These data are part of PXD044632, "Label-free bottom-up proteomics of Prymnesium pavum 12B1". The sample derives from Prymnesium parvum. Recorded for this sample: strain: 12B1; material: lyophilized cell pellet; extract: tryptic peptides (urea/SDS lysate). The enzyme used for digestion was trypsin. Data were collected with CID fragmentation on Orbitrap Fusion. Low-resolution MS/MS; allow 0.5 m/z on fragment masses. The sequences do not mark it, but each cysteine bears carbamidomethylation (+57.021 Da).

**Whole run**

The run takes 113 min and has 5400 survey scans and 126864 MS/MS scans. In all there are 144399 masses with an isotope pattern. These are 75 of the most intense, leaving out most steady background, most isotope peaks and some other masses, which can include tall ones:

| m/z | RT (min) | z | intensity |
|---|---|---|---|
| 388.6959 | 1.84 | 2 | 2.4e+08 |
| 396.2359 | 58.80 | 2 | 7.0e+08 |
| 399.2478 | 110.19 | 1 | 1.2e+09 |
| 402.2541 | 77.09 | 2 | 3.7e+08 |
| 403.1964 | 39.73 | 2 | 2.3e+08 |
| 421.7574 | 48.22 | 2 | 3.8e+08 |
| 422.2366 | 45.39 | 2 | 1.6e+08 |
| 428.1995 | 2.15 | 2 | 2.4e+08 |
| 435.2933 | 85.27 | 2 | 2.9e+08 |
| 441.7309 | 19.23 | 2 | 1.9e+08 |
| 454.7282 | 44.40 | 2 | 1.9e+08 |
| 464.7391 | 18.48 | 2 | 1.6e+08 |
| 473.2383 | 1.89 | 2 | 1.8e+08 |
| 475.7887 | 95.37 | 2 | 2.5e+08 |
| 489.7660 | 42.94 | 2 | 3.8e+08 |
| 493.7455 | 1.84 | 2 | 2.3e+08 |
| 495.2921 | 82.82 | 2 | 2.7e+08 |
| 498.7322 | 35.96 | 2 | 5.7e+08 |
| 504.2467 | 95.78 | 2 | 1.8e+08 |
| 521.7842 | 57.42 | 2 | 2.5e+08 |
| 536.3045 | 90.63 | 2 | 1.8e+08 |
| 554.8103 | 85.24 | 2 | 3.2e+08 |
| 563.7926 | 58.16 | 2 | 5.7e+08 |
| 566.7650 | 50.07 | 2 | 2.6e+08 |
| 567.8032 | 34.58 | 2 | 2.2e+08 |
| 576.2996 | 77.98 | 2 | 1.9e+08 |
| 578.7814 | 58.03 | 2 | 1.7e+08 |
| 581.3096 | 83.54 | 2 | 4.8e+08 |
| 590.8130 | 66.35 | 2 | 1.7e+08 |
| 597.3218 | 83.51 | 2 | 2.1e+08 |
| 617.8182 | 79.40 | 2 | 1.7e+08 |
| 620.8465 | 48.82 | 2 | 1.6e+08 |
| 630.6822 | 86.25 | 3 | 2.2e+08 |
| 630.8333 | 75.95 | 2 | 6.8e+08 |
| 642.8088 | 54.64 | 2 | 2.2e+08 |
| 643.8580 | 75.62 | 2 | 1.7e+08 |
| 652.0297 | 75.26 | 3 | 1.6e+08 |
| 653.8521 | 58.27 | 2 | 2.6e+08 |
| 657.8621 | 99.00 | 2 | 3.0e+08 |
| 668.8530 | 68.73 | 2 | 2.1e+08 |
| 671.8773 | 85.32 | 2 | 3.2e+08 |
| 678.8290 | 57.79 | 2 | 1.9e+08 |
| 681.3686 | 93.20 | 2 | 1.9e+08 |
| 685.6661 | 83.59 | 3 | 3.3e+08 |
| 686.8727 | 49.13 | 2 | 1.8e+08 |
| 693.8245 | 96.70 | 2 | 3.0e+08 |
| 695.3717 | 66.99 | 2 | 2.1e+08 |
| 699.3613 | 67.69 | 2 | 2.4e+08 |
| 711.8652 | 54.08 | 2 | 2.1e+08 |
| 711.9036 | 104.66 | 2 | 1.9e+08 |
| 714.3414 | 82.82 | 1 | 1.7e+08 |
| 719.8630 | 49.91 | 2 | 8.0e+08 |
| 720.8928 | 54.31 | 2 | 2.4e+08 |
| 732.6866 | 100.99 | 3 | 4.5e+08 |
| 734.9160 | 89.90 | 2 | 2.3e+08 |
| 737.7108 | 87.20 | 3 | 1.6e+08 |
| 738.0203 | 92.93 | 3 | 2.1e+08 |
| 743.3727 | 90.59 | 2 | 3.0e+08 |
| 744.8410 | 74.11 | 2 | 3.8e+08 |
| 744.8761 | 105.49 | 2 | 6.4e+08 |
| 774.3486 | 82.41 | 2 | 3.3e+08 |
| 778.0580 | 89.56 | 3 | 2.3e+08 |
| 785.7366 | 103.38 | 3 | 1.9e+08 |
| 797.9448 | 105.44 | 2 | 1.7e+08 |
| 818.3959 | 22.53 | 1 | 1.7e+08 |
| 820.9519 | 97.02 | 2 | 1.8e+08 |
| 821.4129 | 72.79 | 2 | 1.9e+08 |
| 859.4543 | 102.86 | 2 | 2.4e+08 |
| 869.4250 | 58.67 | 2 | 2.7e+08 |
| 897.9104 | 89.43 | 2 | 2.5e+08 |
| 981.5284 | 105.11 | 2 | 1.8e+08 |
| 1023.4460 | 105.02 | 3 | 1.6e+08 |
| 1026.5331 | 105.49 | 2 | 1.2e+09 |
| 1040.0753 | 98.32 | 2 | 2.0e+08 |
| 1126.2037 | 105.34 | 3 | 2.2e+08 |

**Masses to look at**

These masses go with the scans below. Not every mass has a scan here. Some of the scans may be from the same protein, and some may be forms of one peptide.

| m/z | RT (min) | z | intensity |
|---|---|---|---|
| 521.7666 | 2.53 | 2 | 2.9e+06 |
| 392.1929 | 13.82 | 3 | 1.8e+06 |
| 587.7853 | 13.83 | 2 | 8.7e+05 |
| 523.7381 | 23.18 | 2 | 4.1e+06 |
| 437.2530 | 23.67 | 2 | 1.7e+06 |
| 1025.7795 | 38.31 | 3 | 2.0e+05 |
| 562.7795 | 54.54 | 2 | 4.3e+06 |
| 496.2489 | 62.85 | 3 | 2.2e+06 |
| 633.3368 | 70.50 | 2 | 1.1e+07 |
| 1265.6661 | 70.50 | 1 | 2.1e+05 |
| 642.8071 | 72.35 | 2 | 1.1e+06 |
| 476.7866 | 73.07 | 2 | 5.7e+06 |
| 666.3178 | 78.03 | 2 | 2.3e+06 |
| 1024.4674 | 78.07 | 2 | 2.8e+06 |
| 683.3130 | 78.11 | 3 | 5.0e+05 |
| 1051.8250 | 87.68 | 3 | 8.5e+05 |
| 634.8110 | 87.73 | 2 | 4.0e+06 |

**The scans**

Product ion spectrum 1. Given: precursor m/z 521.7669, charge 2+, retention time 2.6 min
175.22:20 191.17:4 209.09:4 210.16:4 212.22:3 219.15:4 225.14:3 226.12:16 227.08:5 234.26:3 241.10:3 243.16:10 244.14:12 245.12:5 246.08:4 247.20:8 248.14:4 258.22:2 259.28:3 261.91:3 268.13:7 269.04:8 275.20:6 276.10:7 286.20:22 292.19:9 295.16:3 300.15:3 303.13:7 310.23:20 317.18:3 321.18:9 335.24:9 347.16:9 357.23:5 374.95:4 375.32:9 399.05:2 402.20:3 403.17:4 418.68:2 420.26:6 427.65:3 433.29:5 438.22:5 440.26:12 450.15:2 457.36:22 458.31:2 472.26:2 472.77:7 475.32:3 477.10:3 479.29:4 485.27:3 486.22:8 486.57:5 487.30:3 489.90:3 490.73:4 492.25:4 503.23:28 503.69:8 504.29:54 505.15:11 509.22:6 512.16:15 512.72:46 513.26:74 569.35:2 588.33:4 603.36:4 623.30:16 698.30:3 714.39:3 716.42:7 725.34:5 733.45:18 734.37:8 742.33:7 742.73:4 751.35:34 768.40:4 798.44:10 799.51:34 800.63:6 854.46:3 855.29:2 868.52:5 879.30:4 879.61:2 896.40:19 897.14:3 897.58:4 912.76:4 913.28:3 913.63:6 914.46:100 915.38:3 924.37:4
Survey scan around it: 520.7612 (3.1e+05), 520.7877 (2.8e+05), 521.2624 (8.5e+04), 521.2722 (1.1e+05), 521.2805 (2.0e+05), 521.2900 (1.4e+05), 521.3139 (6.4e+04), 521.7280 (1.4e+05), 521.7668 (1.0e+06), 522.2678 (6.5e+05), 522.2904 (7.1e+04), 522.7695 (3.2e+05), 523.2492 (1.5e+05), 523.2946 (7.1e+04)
Peptide matches:
1) KYQNAQYK [99%]
From: EF-hand domain-containing protein (AB1Y20_020672, A0AB34JY38)
What each peak is: 914.46 (y7); 513.26 (p-H2O++); 751.35 (y6); 310.23 (y2); 896.40 (b7); 733.45 (b6); 623.30 (y5); 292.19 (b2); 716.42 (b6-NH3); 509.22 (y4); 275.20 (b2-NH3); 438.22 (y3); 492.25 (y4-NH3); 403.17 (b3-NH3); 588.33 (b5-NH3); 915.38 (y7 M+1); 402.20 (b3-H2O)

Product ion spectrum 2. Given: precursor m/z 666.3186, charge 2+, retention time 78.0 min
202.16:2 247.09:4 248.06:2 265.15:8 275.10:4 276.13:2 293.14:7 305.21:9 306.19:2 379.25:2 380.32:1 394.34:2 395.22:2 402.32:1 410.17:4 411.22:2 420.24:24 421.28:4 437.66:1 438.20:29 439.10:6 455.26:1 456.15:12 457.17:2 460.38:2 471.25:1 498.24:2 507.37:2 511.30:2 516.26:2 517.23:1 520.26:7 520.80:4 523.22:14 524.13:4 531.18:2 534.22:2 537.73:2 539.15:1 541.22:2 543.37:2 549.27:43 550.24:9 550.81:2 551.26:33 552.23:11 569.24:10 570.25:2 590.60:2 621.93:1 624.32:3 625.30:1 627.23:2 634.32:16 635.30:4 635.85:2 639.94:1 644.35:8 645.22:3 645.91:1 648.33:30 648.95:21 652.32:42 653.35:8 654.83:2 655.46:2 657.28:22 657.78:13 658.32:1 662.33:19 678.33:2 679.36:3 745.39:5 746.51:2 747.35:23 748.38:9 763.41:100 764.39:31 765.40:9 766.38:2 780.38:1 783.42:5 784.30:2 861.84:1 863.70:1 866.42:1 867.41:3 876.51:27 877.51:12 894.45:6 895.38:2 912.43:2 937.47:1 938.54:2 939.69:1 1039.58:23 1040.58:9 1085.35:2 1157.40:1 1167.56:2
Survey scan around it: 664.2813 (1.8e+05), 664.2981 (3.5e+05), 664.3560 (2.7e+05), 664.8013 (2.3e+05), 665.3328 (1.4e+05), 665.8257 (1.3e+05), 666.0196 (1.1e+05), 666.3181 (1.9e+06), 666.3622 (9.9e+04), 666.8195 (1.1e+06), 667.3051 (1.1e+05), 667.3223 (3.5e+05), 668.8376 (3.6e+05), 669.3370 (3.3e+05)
Peptide matches:
1) EYYLTLEDGTK [99%]
From: Uncharacterized protein (AB1Y20_011272, A0AB34INT6)
What each peak is: 763.41 (y7); 549.27 (y5); 652.32 (b5-H2O); 551.26 (b4-H2O); 764.39 (y7 M+1); 438.20 (b3-H2O); 876.51 (y8); 420.24 (y4); 1039.58 (y9); 657.28 (p-H2O++); 662.33 (y6); 456.15 (b3); 877.51 (y8 M+1); 552.23 (b4-H2O M+1); 569.24 (b4); 305.21 (y3); 550.24 (y5 M+1); 1040.58 (y9 M+1); 653.35 (b5-H2O M+1); 644.35 (y6-H2O); 265.15 (a2); 293.14 (b2); 520.26 (y9++); 894.45 (b7-H2O); 439.10 (b3-H2O M+1); 783.42 (b6); 745.39 (y7-H2O); 421.28 (y4 M+1); 275.10 (b2-H2O); 645.22 (y6-H2O M+1); 1167.56 (b10-H2O); 784.30 (b6 M+1); 457.17 (b3 M+1); 570.25 (b4 M+1); 531.18 (y5-H2O); 511.30 (y9-H2O++); 746.51 (y7-H2O M+1); 895.38 (b7-H2O M+1)

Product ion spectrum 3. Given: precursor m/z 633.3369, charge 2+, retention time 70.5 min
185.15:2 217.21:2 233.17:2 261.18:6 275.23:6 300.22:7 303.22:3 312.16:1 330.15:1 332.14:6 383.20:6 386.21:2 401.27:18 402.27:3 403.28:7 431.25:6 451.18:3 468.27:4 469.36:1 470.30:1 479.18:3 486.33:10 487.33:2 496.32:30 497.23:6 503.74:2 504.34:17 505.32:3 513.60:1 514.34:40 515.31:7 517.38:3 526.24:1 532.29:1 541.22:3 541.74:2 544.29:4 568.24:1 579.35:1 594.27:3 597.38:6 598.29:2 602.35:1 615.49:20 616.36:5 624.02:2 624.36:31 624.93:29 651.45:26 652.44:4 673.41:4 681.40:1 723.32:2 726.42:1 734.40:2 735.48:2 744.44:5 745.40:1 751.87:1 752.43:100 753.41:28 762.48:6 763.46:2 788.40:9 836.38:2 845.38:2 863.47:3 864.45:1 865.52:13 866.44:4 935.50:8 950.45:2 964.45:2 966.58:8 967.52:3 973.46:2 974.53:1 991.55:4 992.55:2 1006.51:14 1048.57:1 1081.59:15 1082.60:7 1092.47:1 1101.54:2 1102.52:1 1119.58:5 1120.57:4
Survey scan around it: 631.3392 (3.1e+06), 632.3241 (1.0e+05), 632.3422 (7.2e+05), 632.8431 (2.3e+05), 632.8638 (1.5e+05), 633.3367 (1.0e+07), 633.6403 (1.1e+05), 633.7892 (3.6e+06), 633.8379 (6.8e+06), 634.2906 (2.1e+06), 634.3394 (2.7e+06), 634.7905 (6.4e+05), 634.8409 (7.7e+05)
Peptide matches:
1) ALDTITFTQGAK [99%]
From: Uncharacterized protein (AB1Y20_011272, A0AB34INT6)
What each peak is: 752.43 (y7); 514.34 (b5); 624.36 (p-H2O++); 496.32 (b5-H2O); 753.41 (y7 M+1); 651.45 (y6); 615.49 (b6); 401.27 (b4); 504.34 (y5); 1081.59 (y10); 865.52 (y8); 486.33 (a5 or y5-H2O); 966.58 (y9); 515.31 (b5 M+1); 300.22 (b3); 403.28 (y4); 1082.60 (y10 M+1); 597.38 (b6-H2O); 383.20 (b4-H2O); 275.23 (y3); 497.23 (b5-H2O M+1); 762.48 (b7); 1119.58 (b11); 616.36 (b6 M+1); 744.44 (b7-H2O); 866.44 (y8 M+1); 652.44 (y6 M+1); 1120.57 (b11 M+1); 991.55 (b9); 863.47 (b8); 967.52 (y9 M+1); 505.32 (y5 M+1); 402.27 (b4 M+1); 973.46 (b9-H2O); 763.46 (b7 M+1); 992.55 (b9 M+1); 598.29 (b6-H2O M+1); 745.40 (b7-H2O M+1); 864.45 (b8 M+1)

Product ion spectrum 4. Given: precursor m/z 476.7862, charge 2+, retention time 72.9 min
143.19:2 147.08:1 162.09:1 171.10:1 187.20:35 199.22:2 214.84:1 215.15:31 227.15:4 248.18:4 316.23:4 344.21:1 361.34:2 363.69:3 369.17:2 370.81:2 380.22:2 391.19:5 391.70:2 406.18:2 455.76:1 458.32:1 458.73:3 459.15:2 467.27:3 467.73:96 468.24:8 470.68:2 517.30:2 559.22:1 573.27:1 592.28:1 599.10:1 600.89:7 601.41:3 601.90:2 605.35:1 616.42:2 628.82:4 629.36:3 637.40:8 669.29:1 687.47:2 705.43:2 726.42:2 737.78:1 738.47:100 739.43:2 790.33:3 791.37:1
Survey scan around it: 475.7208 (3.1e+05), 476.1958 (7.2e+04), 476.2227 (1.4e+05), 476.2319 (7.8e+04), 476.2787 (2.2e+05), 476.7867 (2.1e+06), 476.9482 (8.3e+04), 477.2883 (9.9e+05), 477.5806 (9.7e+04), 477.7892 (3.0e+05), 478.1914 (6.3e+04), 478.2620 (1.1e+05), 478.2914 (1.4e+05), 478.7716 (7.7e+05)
Peptide matches:
1) TLTYLLTK [70%]
2) other [30%]
From: Uncharacterized protein (AB1Y20_011272, A0AB34INT6), if the peptide is right
What each peak is: 738.47 (y6); 467.73 (p-H2O++); 187.20 (a2); 215.15 (b2); 637.40 (y5); 316.23 (b3); 248.18 (y2); 687.47 (b6-H2O); 739.43 (y6 M+1)

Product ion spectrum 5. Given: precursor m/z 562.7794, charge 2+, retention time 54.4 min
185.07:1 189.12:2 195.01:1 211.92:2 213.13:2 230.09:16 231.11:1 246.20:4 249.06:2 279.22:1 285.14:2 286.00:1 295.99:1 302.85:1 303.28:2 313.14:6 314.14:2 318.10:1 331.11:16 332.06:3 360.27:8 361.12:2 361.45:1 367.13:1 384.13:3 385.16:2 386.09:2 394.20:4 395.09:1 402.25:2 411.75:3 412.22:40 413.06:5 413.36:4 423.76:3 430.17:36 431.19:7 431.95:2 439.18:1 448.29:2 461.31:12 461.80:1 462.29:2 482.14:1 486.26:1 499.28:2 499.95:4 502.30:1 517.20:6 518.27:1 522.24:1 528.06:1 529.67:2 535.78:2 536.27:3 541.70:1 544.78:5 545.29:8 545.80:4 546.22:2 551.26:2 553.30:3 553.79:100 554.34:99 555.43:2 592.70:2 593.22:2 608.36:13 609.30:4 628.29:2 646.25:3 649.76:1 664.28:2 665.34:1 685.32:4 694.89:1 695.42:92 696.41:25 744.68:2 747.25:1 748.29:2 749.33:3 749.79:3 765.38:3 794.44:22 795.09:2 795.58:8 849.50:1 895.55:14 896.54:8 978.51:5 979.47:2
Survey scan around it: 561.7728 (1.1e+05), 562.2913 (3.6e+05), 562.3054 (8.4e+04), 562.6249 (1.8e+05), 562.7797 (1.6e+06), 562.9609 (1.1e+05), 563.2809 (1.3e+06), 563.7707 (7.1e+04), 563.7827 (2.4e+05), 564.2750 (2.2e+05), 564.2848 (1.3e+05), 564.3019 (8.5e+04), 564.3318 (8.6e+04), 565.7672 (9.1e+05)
Peptide matches:
1) DNTVSFTNVK [99%]
From: EF-hand domain-containing protein (AB1Y20_020672, A0AB34JY38)
What each peak is: 553.79 (p-H2O++); 695.42 (y6); 412.22 (b4-H2O); 430.17 (b4); 696.41 (y6 M+1); 794.44 (y7); 331.11 (b3); 230.09 (b2); 895.55 (y8); 608.36 (y5); 461.31 (y4); 896.54 (y8 M+1); 360.27 (y3); 431.19 (b4 M+1); 313.14 (b3-H2O); 517.20 (b5); 413.06 (b4-H2O M+1); 978.51 (b9); 609.30 (y5 M+1); 246.20 (y2); 765.38 (b7); 646.25 (b6-H2O); 748.29 (b7-NH3); 448.29 (y8++); 499.28 (b5-H2O); 213.13 (b2-NH3); 303.28 (a3); 402.25 (a4); 361.12 (y3 M+1); 979.47 (b9 M+1); 518.27 (b5 M+1)

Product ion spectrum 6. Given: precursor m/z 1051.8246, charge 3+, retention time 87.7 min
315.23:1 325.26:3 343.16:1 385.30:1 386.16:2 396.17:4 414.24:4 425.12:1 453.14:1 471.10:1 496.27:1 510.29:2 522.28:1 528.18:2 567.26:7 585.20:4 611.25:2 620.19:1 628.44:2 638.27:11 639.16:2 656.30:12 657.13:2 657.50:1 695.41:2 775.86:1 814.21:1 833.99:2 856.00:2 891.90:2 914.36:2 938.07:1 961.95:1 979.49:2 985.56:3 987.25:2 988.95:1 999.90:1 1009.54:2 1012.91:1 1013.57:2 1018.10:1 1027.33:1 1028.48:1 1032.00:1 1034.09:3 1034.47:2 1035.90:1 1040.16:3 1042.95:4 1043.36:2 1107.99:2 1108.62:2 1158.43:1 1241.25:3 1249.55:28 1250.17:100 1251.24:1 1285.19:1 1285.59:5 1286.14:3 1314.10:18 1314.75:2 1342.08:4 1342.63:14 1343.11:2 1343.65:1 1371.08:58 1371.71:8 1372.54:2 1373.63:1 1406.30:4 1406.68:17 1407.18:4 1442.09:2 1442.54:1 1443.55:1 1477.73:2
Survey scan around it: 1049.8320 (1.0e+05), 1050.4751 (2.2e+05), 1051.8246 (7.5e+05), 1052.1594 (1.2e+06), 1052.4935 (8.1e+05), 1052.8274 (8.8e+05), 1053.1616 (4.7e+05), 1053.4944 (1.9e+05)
Peptide matches:
1) EAAAAGGGAPSVCCLACAGGIKDNTVSFTNVK [90%]
From: EF-hand domain-containing protein (AB1Y20_020672, A0AB34JY38)
What each peak is: 1371.08 (y27++); 1249.55 (y23++); 1314.10 (y25++); 1342.63 (y26++); 656.30 (b9); 638.27 (b9-H2O); 567.26 (b8-H2O); 1285.59 (y24++); 396.17 (b5-H2O); 585.20 (b8); 1406.30 (y28++); 414.24 (b5); 325.26 (b4-H2O); 386.16 (a5); 695.41 (y6); 1442.09 (y29++); 639.16 (b9-H2O M+1); 657.13 (b9 M+1)

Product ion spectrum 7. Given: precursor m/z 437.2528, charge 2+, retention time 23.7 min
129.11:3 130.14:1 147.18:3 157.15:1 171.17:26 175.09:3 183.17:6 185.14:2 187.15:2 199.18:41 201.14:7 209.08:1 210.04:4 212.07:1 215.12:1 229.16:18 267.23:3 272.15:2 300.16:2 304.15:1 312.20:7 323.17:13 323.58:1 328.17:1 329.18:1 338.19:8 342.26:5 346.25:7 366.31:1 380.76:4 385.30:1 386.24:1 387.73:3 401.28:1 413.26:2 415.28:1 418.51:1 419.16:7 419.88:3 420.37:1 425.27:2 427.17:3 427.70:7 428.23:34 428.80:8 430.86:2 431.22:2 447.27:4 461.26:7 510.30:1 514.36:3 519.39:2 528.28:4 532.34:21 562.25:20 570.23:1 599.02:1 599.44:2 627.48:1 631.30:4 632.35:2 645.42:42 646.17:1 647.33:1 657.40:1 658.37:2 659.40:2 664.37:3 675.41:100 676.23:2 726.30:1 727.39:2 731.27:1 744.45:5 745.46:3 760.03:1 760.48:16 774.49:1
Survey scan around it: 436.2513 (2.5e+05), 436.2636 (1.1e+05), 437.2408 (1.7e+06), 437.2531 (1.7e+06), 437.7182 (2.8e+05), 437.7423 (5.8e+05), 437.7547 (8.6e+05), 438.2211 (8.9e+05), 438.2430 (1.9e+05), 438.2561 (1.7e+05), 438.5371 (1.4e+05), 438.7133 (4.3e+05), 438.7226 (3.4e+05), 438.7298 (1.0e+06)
Peptide matches:
1) IDLADAKK [99%]
From: Uncharacterized protein (AB1Y20_011272, A0AB34INT6)
What each peak is: 645.42 (y6); 428.23 (p-H2O++); 532.34 (y5); 229.16 (b2); 760.48 (y7); 323.17 (y6++); 461.26 (y4); 346.25 (y3); 201.14 (a2); 342.26 (b3); 380.76 (y7++); 528.28 (b5); 129.11 (y1-H2O); 514.36 (y5-H2O); 147.18 (y1); 413.26 (b4)

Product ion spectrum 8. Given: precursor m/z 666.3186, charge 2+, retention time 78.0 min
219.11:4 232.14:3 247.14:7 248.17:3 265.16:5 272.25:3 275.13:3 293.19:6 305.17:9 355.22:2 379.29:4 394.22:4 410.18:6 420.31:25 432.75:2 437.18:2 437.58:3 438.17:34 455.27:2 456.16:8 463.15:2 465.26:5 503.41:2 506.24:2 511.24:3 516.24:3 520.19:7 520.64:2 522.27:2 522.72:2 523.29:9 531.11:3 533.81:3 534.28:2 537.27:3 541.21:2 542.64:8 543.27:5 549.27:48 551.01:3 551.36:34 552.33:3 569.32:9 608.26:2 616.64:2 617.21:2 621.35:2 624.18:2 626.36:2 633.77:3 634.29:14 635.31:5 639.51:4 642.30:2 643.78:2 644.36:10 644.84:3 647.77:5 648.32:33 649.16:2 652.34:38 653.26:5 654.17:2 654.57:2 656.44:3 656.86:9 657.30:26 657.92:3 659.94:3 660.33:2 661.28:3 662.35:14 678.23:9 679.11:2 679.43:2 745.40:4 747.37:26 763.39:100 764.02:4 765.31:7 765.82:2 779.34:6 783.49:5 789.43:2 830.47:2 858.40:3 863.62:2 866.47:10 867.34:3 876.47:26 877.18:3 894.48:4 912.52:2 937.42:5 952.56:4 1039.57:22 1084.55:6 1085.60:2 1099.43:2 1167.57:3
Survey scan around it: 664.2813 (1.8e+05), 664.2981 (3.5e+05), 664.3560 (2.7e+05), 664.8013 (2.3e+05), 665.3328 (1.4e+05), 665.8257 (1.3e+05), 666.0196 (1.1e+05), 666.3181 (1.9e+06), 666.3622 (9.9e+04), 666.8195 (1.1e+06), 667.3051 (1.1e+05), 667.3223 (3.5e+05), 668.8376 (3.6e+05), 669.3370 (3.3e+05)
Same precursor as scan 2 and at about the same time. The peaks in common include scan 2's b6, y3, y4, y5, y6, y7, y8 and y9.
Peptide matches:
1) EYYLTLEDGTK [99%]
From: Uncharacterized protein (AB1Y20_011272, A0AB34INT6)
What each peak is: 763.39 (y7); 549.27 (y5); 652.34 (b5-H2O); 551.36 (b4-H2O); 438.17 (b3-H2O); 657.30 (p-H2O++); 876.47 (y8); 420.31 (y4); 1039.57 (y9); 662.35 (y6); 644.36 (y6-H2O); 569.32 (b4); 305.17 (y3); 456.16 (b3); 765.31 (b6-H2O); 1084.55 (b9); 293.19 (b2); 265.16 (a2); 653.26 (b5-H2O M+1); 783.49 (b6); 745.40 (y7-H2O); 894.48 (b7-H2O); 248.17 (y2); 858.40 (y8-H2O); 1167.57 (b10-H2O); 552.33 (b4-H2O M+1); 541.21 (a4); 912.52 (b7); 642.30 (a5); 1085.60 (b9 M+1)

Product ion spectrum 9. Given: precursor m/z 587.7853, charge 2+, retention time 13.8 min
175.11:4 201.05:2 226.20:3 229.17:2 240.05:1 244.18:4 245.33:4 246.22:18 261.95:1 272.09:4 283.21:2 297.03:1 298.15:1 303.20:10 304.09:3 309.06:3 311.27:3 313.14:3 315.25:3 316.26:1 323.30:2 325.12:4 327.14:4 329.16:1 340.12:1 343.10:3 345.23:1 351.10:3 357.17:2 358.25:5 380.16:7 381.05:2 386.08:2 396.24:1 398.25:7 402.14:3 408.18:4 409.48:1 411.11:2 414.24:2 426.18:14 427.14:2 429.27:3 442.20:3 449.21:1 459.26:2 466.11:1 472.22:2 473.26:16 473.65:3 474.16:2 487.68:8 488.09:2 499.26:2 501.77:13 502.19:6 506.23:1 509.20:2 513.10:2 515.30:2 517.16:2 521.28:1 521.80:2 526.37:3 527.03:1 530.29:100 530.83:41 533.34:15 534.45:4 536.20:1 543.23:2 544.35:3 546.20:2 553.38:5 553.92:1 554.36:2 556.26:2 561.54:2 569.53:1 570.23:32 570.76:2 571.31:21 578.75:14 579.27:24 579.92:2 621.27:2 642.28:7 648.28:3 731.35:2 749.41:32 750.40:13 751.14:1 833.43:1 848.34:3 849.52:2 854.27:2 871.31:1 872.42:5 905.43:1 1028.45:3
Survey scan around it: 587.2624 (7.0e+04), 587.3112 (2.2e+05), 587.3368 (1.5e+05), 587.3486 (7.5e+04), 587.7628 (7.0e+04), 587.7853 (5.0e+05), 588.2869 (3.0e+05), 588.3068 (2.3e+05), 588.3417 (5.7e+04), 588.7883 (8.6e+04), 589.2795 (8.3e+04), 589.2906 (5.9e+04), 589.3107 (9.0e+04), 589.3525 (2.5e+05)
Peptide matches:
1) DGPGVTDTERK [99%]
From: Uncharacterized protein (AB1Y20_011272, A0AB34INT6)
What each peak is: 530.29 (y10++); 749.41 (y6); 533.34 (y4); 426.18 (b5); 578.75 (p-H2O++); 750.40 (y6 M+1); 501.77 (y9++); 303.20 (y2); 642.28 (b7); 398.25 (a5); 872.42 (b9); 534.45 (y4 M+1); 408.18 (b5-H2O); 327.14 (b4); 648.28 (y5); 1028.45 (b10); 309.06 (b4-H2O); 509.20 (b6-H2O); 427.14 (b5 M+1)

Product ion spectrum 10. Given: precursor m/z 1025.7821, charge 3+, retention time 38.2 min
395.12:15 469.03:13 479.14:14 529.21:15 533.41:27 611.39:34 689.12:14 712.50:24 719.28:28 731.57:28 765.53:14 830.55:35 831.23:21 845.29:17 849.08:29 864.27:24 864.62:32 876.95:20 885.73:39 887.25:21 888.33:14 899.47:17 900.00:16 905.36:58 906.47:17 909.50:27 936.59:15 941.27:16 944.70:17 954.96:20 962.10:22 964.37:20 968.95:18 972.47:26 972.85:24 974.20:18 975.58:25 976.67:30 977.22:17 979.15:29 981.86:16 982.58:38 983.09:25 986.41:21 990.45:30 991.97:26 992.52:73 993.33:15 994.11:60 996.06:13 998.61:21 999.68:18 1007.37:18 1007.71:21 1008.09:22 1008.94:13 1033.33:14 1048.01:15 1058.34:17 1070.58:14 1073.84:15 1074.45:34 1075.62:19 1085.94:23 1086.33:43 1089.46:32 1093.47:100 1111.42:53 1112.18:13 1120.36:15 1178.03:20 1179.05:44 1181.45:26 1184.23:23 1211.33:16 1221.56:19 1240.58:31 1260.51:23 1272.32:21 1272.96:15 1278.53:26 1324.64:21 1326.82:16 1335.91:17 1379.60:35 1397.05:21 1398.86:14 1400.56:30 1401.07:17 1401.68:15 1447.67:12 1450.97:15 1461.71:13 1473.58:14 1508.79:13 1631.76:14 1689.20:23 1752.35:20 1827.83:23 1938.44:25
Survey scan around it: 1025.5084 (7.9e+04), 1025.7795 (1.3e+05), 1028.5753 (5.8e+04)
Peptide matches:
1) KQPDAAGGEGAGGVEGGEETGQTSGEGEGAETR [99%]
From: PAS domain-containing protein (AB1Y20_017165, A0AB34IBX1)
What each peak is: 1093.47 (y11); 992.52 (y10); 905.36 (y9); 1111.42 (y24++); 1179.05 (b26++); 1086.33 (b24++); 982.58 (b11); 1379.60 (y14); 611.39 (b6); 1400.56 (b31++); 990.45 (y20++); 849.08 (b19++); 719.28 (y7); 533.41 (y5); 1278.53 (y13); 991.97 (b22++); 983.09 (b22-H2O++); 1324.64 (b15); 1272.32 (b28++); 1221.56 (y12); 906.47 (y9 M+1); 899.47 (b20++); 941.27 (y19++); 993.33 (y10 M+1); 1508.79 (y15)

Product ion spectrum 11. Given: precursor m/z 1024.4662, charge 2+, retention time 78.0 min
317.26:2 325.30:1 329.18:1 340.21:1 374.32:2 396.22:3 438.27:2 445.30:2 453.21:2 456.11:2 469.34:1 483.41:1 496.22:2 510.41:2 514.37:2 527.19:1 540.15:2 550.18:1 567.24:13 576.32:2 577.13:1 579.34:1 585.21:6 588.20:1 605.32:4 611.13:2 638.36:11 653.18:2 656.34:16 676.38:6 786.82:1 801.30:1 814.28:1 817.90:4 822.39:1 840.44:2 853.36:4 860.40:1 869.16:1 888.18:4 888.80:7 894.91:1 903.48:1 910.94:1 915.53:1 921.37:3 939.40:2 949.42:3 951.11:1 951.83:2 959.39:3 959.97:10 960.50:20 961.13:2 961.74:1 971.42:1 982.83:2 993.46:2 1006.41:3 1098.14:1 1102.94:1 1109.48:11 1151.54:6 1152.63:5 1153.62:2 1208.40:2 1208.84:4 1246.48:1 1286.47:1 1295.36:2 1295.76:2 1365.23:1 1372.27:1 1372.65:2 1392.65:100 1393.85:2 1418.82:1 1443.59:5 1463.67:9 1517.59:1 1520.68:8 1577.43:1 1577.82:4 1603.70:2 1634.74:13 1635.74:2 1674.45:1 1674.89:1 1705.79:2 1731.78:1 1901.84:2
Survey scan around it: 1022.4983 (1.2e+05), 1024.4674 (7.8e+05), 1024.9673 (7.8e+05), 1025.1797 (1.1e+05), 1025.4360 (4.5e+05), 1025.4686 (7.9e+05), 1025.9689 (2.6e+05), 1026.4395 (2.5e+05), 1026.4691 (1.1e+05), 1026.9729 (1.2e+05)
Relative to scan 6, this peptide measures about 1105.53 Da lighter. Shared peaks include scan 6's b8 and b9. Shifted by that mass, divided by the ion's charge: that scan's y27++ to 817.90 (y17++ here), y28++ to 853.36 (y18++ here).
Peptide matches:
1) EAAAAGGGAPSVCCLACAGGIK [99%]
From: EF-hand domain-containing protein (AB1Y20_020672, A0AB34JY38)
What each peak is: 1392.65 (y13); 656.34 (b9); 567.24 (b8-H2O); 1634.74 (y17); 638.36 (b9-H2O); 1109.48 (y10); 959.97 (y21++); 1463.67 (y14); 1520.68 (y15); 888.80 (y19++); 585.21 (b8); 676.38 (y7); 1443.59 (b16); 1577.82 (y16); 853.36 (y18++); 605.32 (y6); 817.90 (y17++); 949.42 (y9); 396.22 (b5-H2O); 921.37 (b12-H2O); 445.30 (y5); 939.40 (b12); 1372.65 (b15); 1603.70 (b17); 453.21 (b6-H2O); 1393.85 (y13 M+1); 1635.74 (y17 M+1)

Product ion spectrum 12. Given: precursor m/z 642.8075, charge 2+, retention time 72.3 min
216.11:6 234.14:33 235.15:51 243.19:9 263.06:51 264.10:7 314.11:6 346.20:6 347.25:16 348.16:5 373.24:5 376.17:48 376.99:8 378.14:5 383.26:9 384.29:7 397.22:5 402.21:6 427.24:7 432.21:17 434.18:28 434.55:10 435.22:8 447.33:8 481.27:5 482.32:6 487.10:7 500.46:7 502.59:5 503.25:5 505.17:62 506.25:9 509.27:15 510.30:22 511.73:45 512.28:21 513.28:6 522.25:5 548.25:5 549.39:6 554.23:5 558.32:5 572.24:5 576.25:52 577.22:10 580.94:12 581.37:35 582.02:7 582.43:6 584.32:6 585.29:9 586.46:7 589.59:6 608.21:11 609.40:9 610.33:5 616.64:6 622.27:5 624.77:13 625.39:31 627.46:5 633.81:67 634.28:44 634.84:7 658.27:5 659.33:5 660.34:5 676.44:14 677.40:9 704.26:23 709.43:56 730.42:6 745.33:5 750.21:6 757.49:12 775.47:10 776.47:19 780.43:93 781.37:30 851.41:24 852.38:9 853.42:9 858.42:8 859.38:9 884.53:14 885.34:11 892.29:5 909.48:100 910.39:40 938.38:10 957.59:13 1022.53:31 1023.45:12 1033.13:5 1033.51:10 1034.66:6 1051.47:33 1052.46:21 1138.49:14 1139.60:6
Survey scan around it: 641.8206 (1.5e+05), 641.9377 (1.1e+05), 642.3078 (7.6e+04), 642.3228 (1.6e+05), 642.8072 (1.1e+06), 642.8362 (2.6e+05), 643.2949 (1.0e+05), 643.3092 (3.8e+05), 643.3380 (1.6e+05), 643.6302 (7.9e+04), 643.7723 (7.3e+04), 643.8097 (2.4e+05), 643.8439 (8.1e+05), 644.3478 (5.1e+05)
Peptide matches:
1) DFLEAQM(+15.99)SLSK [99%]
From: Uncharacterized protein (AB1Y20_011272, A0AB34INT6)
What each peak is: 909.48 (y8); 780.43 (y7); 633.81 (p-H2O++); 505.17 (b4); 709.43 (y6); 576.25 (b5); 263.06 (b2); 235.15 (a2); 376.17 (b3); 511.73 (y9++); 910.39 (y8 M+1); 581.37 (y5); 1051.47 (b9); 234.14 (y2); 1022.53 (y9); 781.37 (y7 M+1); 434.18 (y4); 851.41 (b7); 704.26 (b6); 1052.46 (b9 M+1); 347.25 (y3); 1138.49 (b10); 1023.45 (y9 M+1); 938.38 (b8); 577.22 (b5 M+1); 1033.51 (b9-H2O); 585.29 (y10++); 852.38 (b7 M+1); 506.25 (b4 M+1); 376.99 (b3 M+1); 1139.60 (b10 M+1); 216.11 (y2-H2O); 1034.66 (b9-H2O M+1); 548.25 (a5); 558.32 (b5-H2O)

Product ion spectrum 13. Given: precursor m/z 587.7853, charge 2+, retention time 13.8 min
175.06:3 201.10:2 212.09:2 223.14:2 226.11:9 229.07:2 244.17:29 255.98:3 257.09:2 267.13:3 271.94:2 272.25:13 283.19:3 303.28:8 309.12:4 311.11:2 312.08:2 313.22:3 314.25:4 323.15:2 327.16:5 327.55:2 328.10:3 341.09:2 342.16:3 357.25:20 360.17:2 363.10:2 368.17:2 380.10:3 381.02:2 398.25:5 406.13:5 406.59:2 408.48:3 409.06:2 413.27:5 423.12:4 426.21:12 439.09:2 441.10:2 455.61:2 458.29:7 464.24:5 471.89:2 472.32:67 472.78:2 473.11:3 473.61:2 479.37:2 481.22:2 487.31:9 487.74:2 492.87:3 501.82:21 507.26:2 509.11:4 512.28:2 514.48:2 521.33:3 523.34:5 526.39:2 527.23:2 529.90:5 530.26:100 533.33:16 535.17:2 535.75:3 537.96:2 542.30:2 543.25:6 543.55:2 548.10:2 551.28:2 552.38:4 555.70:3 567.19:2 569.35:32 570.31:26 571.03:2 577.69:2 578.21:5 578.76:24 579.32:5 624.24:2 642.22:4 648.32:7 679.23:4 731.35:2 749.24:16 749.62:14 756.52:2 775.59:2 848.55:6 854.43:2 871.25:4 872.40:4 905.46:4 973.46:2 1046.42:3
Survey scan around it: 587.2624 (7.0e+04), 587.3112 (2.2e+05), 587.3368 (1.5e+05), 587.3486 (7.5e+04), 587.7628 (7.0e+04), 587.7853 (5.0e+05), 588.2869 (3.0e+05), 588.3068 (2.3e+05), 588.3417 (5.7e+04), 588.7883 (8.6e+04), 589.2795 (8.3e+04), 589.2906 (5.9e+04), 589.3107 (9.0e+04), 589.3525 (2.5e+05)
The same precursor as scan 9 and at about the same time. The peaks in common include scan 9's b7, b9, y2, y4, y5, y6, y9++ and y10++.
Peptide matches:
1) DGPGVTDTERK [99%]
From: Uncharacterized protein (AB1Y20_011272, A0AB34INT6)
What each peak is: 530.26 (y10++); 578.76 (p-H2O++); 501.82 (y9++); 533.33 (y4); 749.24 (y6); 426.21 (b5); 303.28 (y2); 648.32 (y5); 848.55 (y7); 327.16 (b4); 398.25 (a5); 905.46 (y8); 872.40 (b9); 309.12 (b4-H2O); 642.22 (b7); 731.35 (y6-H2O); 854.43 (b9-H2O); 527.23 (b6)

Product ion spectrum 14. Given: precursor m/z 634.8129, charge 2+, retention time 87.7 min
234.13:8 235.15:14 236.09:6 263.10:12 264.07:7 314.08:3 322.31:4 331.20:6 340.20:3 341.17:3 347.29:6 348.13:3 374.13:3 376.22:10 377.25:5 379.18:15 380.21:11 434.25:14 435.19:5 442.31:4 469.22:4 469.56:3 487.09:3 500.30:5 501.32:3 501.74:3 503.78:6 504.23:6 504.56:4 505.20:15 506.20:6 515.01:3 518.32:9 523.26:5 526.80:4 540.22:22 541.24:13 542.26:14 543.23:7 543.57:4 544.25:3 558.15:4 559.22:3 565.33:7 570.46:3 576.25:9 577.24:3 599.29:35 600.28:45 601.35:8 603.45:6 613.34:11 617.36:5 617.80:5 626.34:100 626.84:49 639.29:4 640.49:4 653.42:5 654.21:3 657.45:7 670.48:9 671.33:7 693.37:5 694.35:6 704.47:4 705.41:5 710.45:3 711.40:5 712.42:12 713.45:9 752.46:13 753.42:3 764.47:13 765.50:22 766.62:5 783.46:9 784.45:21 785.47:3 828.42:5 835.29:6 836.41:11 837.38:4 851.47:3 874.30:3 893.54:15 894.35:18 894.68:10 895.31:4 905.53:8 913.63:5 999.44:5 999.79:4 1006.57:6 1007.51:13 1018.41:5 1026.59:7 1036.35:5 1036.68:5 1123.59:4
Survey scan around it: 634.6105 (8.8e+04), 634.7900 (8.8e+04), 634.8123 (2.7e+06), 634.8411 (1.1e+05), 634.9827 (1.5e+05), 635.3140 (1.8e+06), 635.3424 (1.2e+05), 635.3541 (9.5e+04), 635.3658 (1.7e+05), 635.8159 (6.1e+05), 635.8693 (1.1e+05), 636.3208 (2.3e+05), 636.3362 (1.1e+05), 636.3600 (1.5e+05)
Compared with scan 12, the neutral mass is about 15.99 Da lighter. Recurring here: that scan's b2, b3, b4, b5, b6, y2, y3 and y4. Shifted by that mass: that scan's b7 to 835.29, y5 to 565.33, y6 to 693.37, y7 to 764.47, y8 to 893.54.
Peptide matches:
1) DFLEAQMSLSK [90%]
From: Uncharacterized protein (AB1Y20_011272, A0AB34INT6)
What each peak is: 893.54 (y8); 505.20 (b4); 434.25 (y4); 235.15 (a2); 1007.51 (a9); 764.47 (y7); 263.10 (b2); 376.22 (b3); 576.25 (b5); 234.13 (y2); 565.33 (y5); 1006.57 (y9); 347.29 (y3); 835.29 (b7); 506.20 (b4 M+1); 435.19 (y4 M+1); 693.37 (y6); 704.47 (b6); 577.24 (b5 M+1)

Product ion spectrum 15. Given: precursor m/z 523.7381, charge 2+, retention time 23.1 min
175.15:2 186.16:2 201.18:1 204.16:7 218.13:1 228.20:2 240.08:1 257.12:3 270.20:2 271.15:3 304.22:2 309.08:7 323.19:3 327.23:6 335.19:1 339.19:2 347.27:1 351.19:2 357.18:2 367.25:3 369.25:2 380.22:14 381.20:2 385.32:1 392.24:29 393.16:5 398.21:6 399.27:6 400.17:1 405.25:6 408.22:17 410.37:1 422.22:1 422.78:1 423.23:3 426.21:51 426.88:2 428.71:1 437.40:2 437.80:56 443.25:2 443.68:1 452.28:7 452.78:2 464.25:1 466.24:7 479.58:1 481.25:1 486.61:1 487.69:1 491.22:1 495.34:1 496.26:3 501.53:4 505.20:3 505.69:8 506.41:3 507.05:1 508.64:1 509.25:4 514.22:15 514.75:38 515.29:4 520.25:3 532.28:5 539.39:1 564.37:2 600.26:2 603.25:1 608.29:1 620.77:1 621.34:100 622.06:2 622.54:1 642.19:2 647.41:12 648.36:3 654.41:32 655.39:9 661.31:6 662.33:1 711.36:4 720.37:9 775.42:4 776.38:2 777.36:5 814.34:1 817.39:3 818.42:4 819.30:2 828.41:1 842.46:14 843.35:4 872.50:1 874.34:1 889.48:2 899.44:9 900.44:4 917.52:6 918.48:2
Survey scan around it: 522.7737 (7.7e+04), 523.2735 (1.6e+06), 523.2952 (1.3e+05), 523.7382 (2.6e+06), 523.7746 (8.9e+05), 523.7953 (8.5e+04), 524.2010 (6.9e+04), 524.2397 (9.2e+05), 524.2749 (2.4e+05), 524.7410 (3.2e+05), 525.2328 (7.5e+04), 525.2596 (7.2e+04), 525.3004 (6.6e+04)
Relative to scan 9, this peptide measures about 128.09 Da lighter. Shared peaks include scan 9's b4 and b5. Shifted by that mass, divided by the ion's charge: that scan's y2 to 175.15 (y1 here), y4 to 405.25 (y3 here), y5 to 520.25 (y4 here), y6 to 621.34 (y5 here), y9++ to 437.80 (y8++ here).
Peptide matches:
1) DGPGVTDTER [99%]
From: Uncharacterized protein (AB1Y20_011272, A0AB34INT6)
What each peak is: 621.34 (y5); 437.80 (y8++); 426.21 (b5); 514.75 (p-H2O++); 408.22 (b5-H2O); 380.22 (y7-H2O++); 720.37 (y6); 466.24 (y9++); 309.08 (b4-H2O); 405.25 (y3); 398.21 (a5); 327.23 (b4); 777.36 (y7); 509.25 (b6-H2O); 520.25 (y4); 175.15 (y1)

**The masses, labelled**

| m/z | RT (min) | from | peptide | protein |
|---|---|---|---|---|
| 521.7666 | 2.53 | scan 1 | KYQNAQYK | EF-hand domain-containing protein (A0AB34JY38) |
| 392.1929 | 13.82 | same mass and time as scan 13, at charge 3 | DGPGVTDTERK | Uncharacterized protein (A0AB34INT6) |
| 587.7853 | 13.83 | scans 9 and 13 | DGPGVTDTERK | Uncharacterized protein (A0AB34INT6) |
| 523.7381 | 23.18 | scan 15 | DGPGVTDTER | Uncharacterized protein (A0AB34INT6) |
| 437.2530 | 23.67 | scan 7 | IDLADAKK | Uncharacterized protein (A0AB34INT6) |
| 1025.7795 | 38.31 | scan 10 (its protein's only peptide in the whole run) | KQPDAAGGEGAGGVEGGEETGQTSGEGEGAETR | PAS domain-containing protein (A0AB34IBX1) (rests on one peptide) |
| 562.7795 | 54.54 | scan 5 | DNTVSFTNVK | EF-hand domain-containing protein (A0AB34JY38) |
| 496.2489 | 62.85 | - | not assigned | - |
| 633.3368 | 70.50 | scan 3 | ALDTITFTQGAK | Uncharacterized protein (A0AB34INT6) |
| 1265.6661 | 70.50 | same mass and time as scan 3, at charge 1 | ALDTITFTQGAK | Uncharacterized protein (A0AB34INT6) |
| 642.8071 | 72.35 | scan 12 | DFLEAQM(+15.99)SLSK | Uncharacterized protein (A0AB34INT6) |
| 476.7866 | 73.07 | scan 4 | TLTYLLTK (uncertain) | Uncharacterized protein (A0AB34INT6), if the peptide is right |
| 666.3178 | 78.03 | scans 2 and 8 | EYYLTLEDGTK | Uncharacterized protein (A0AB34INT6) |
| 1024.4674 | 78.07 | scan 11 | EAAAAGGGAPSVCCLACAGGIK | EF-hand domain-containing protein (A0AB34JY38) |
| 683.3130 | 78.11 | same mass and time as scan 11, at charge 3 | EAAAAGGGAPSVCCLACAGGIK | EF-hand domain-containing protein (A0AB34JY38) |
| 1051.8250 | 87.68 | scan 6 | EAAAAGGGAPSVCCLACAGGIKDNTVSFTNVK | EF-hand domain-containing protein (A0AB34JY38) |
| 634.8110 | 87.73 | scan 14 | DFLEAQMSLSK | Uncharacterized protein (A0AB34INT6) |

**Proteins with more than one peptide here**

- Scans 1, 5, 6 and 11: 4 peptides of EF-hand domain-containing protein (AB1Y20_020672, A0AB34JY38). These scans cover residues 114-121 and 133-164 of its 463 residues.
- Scans 2, 3, 7, 8, 9, 12, 13, 14 and 15: 6 peptides of Uncharacterized protein (AB1Y20_011272, A0AB34INT6). These scans cover residues 51-61, 92-102, 120-127 and 149-171 of its 171 residues. Scan 4 may belong here too.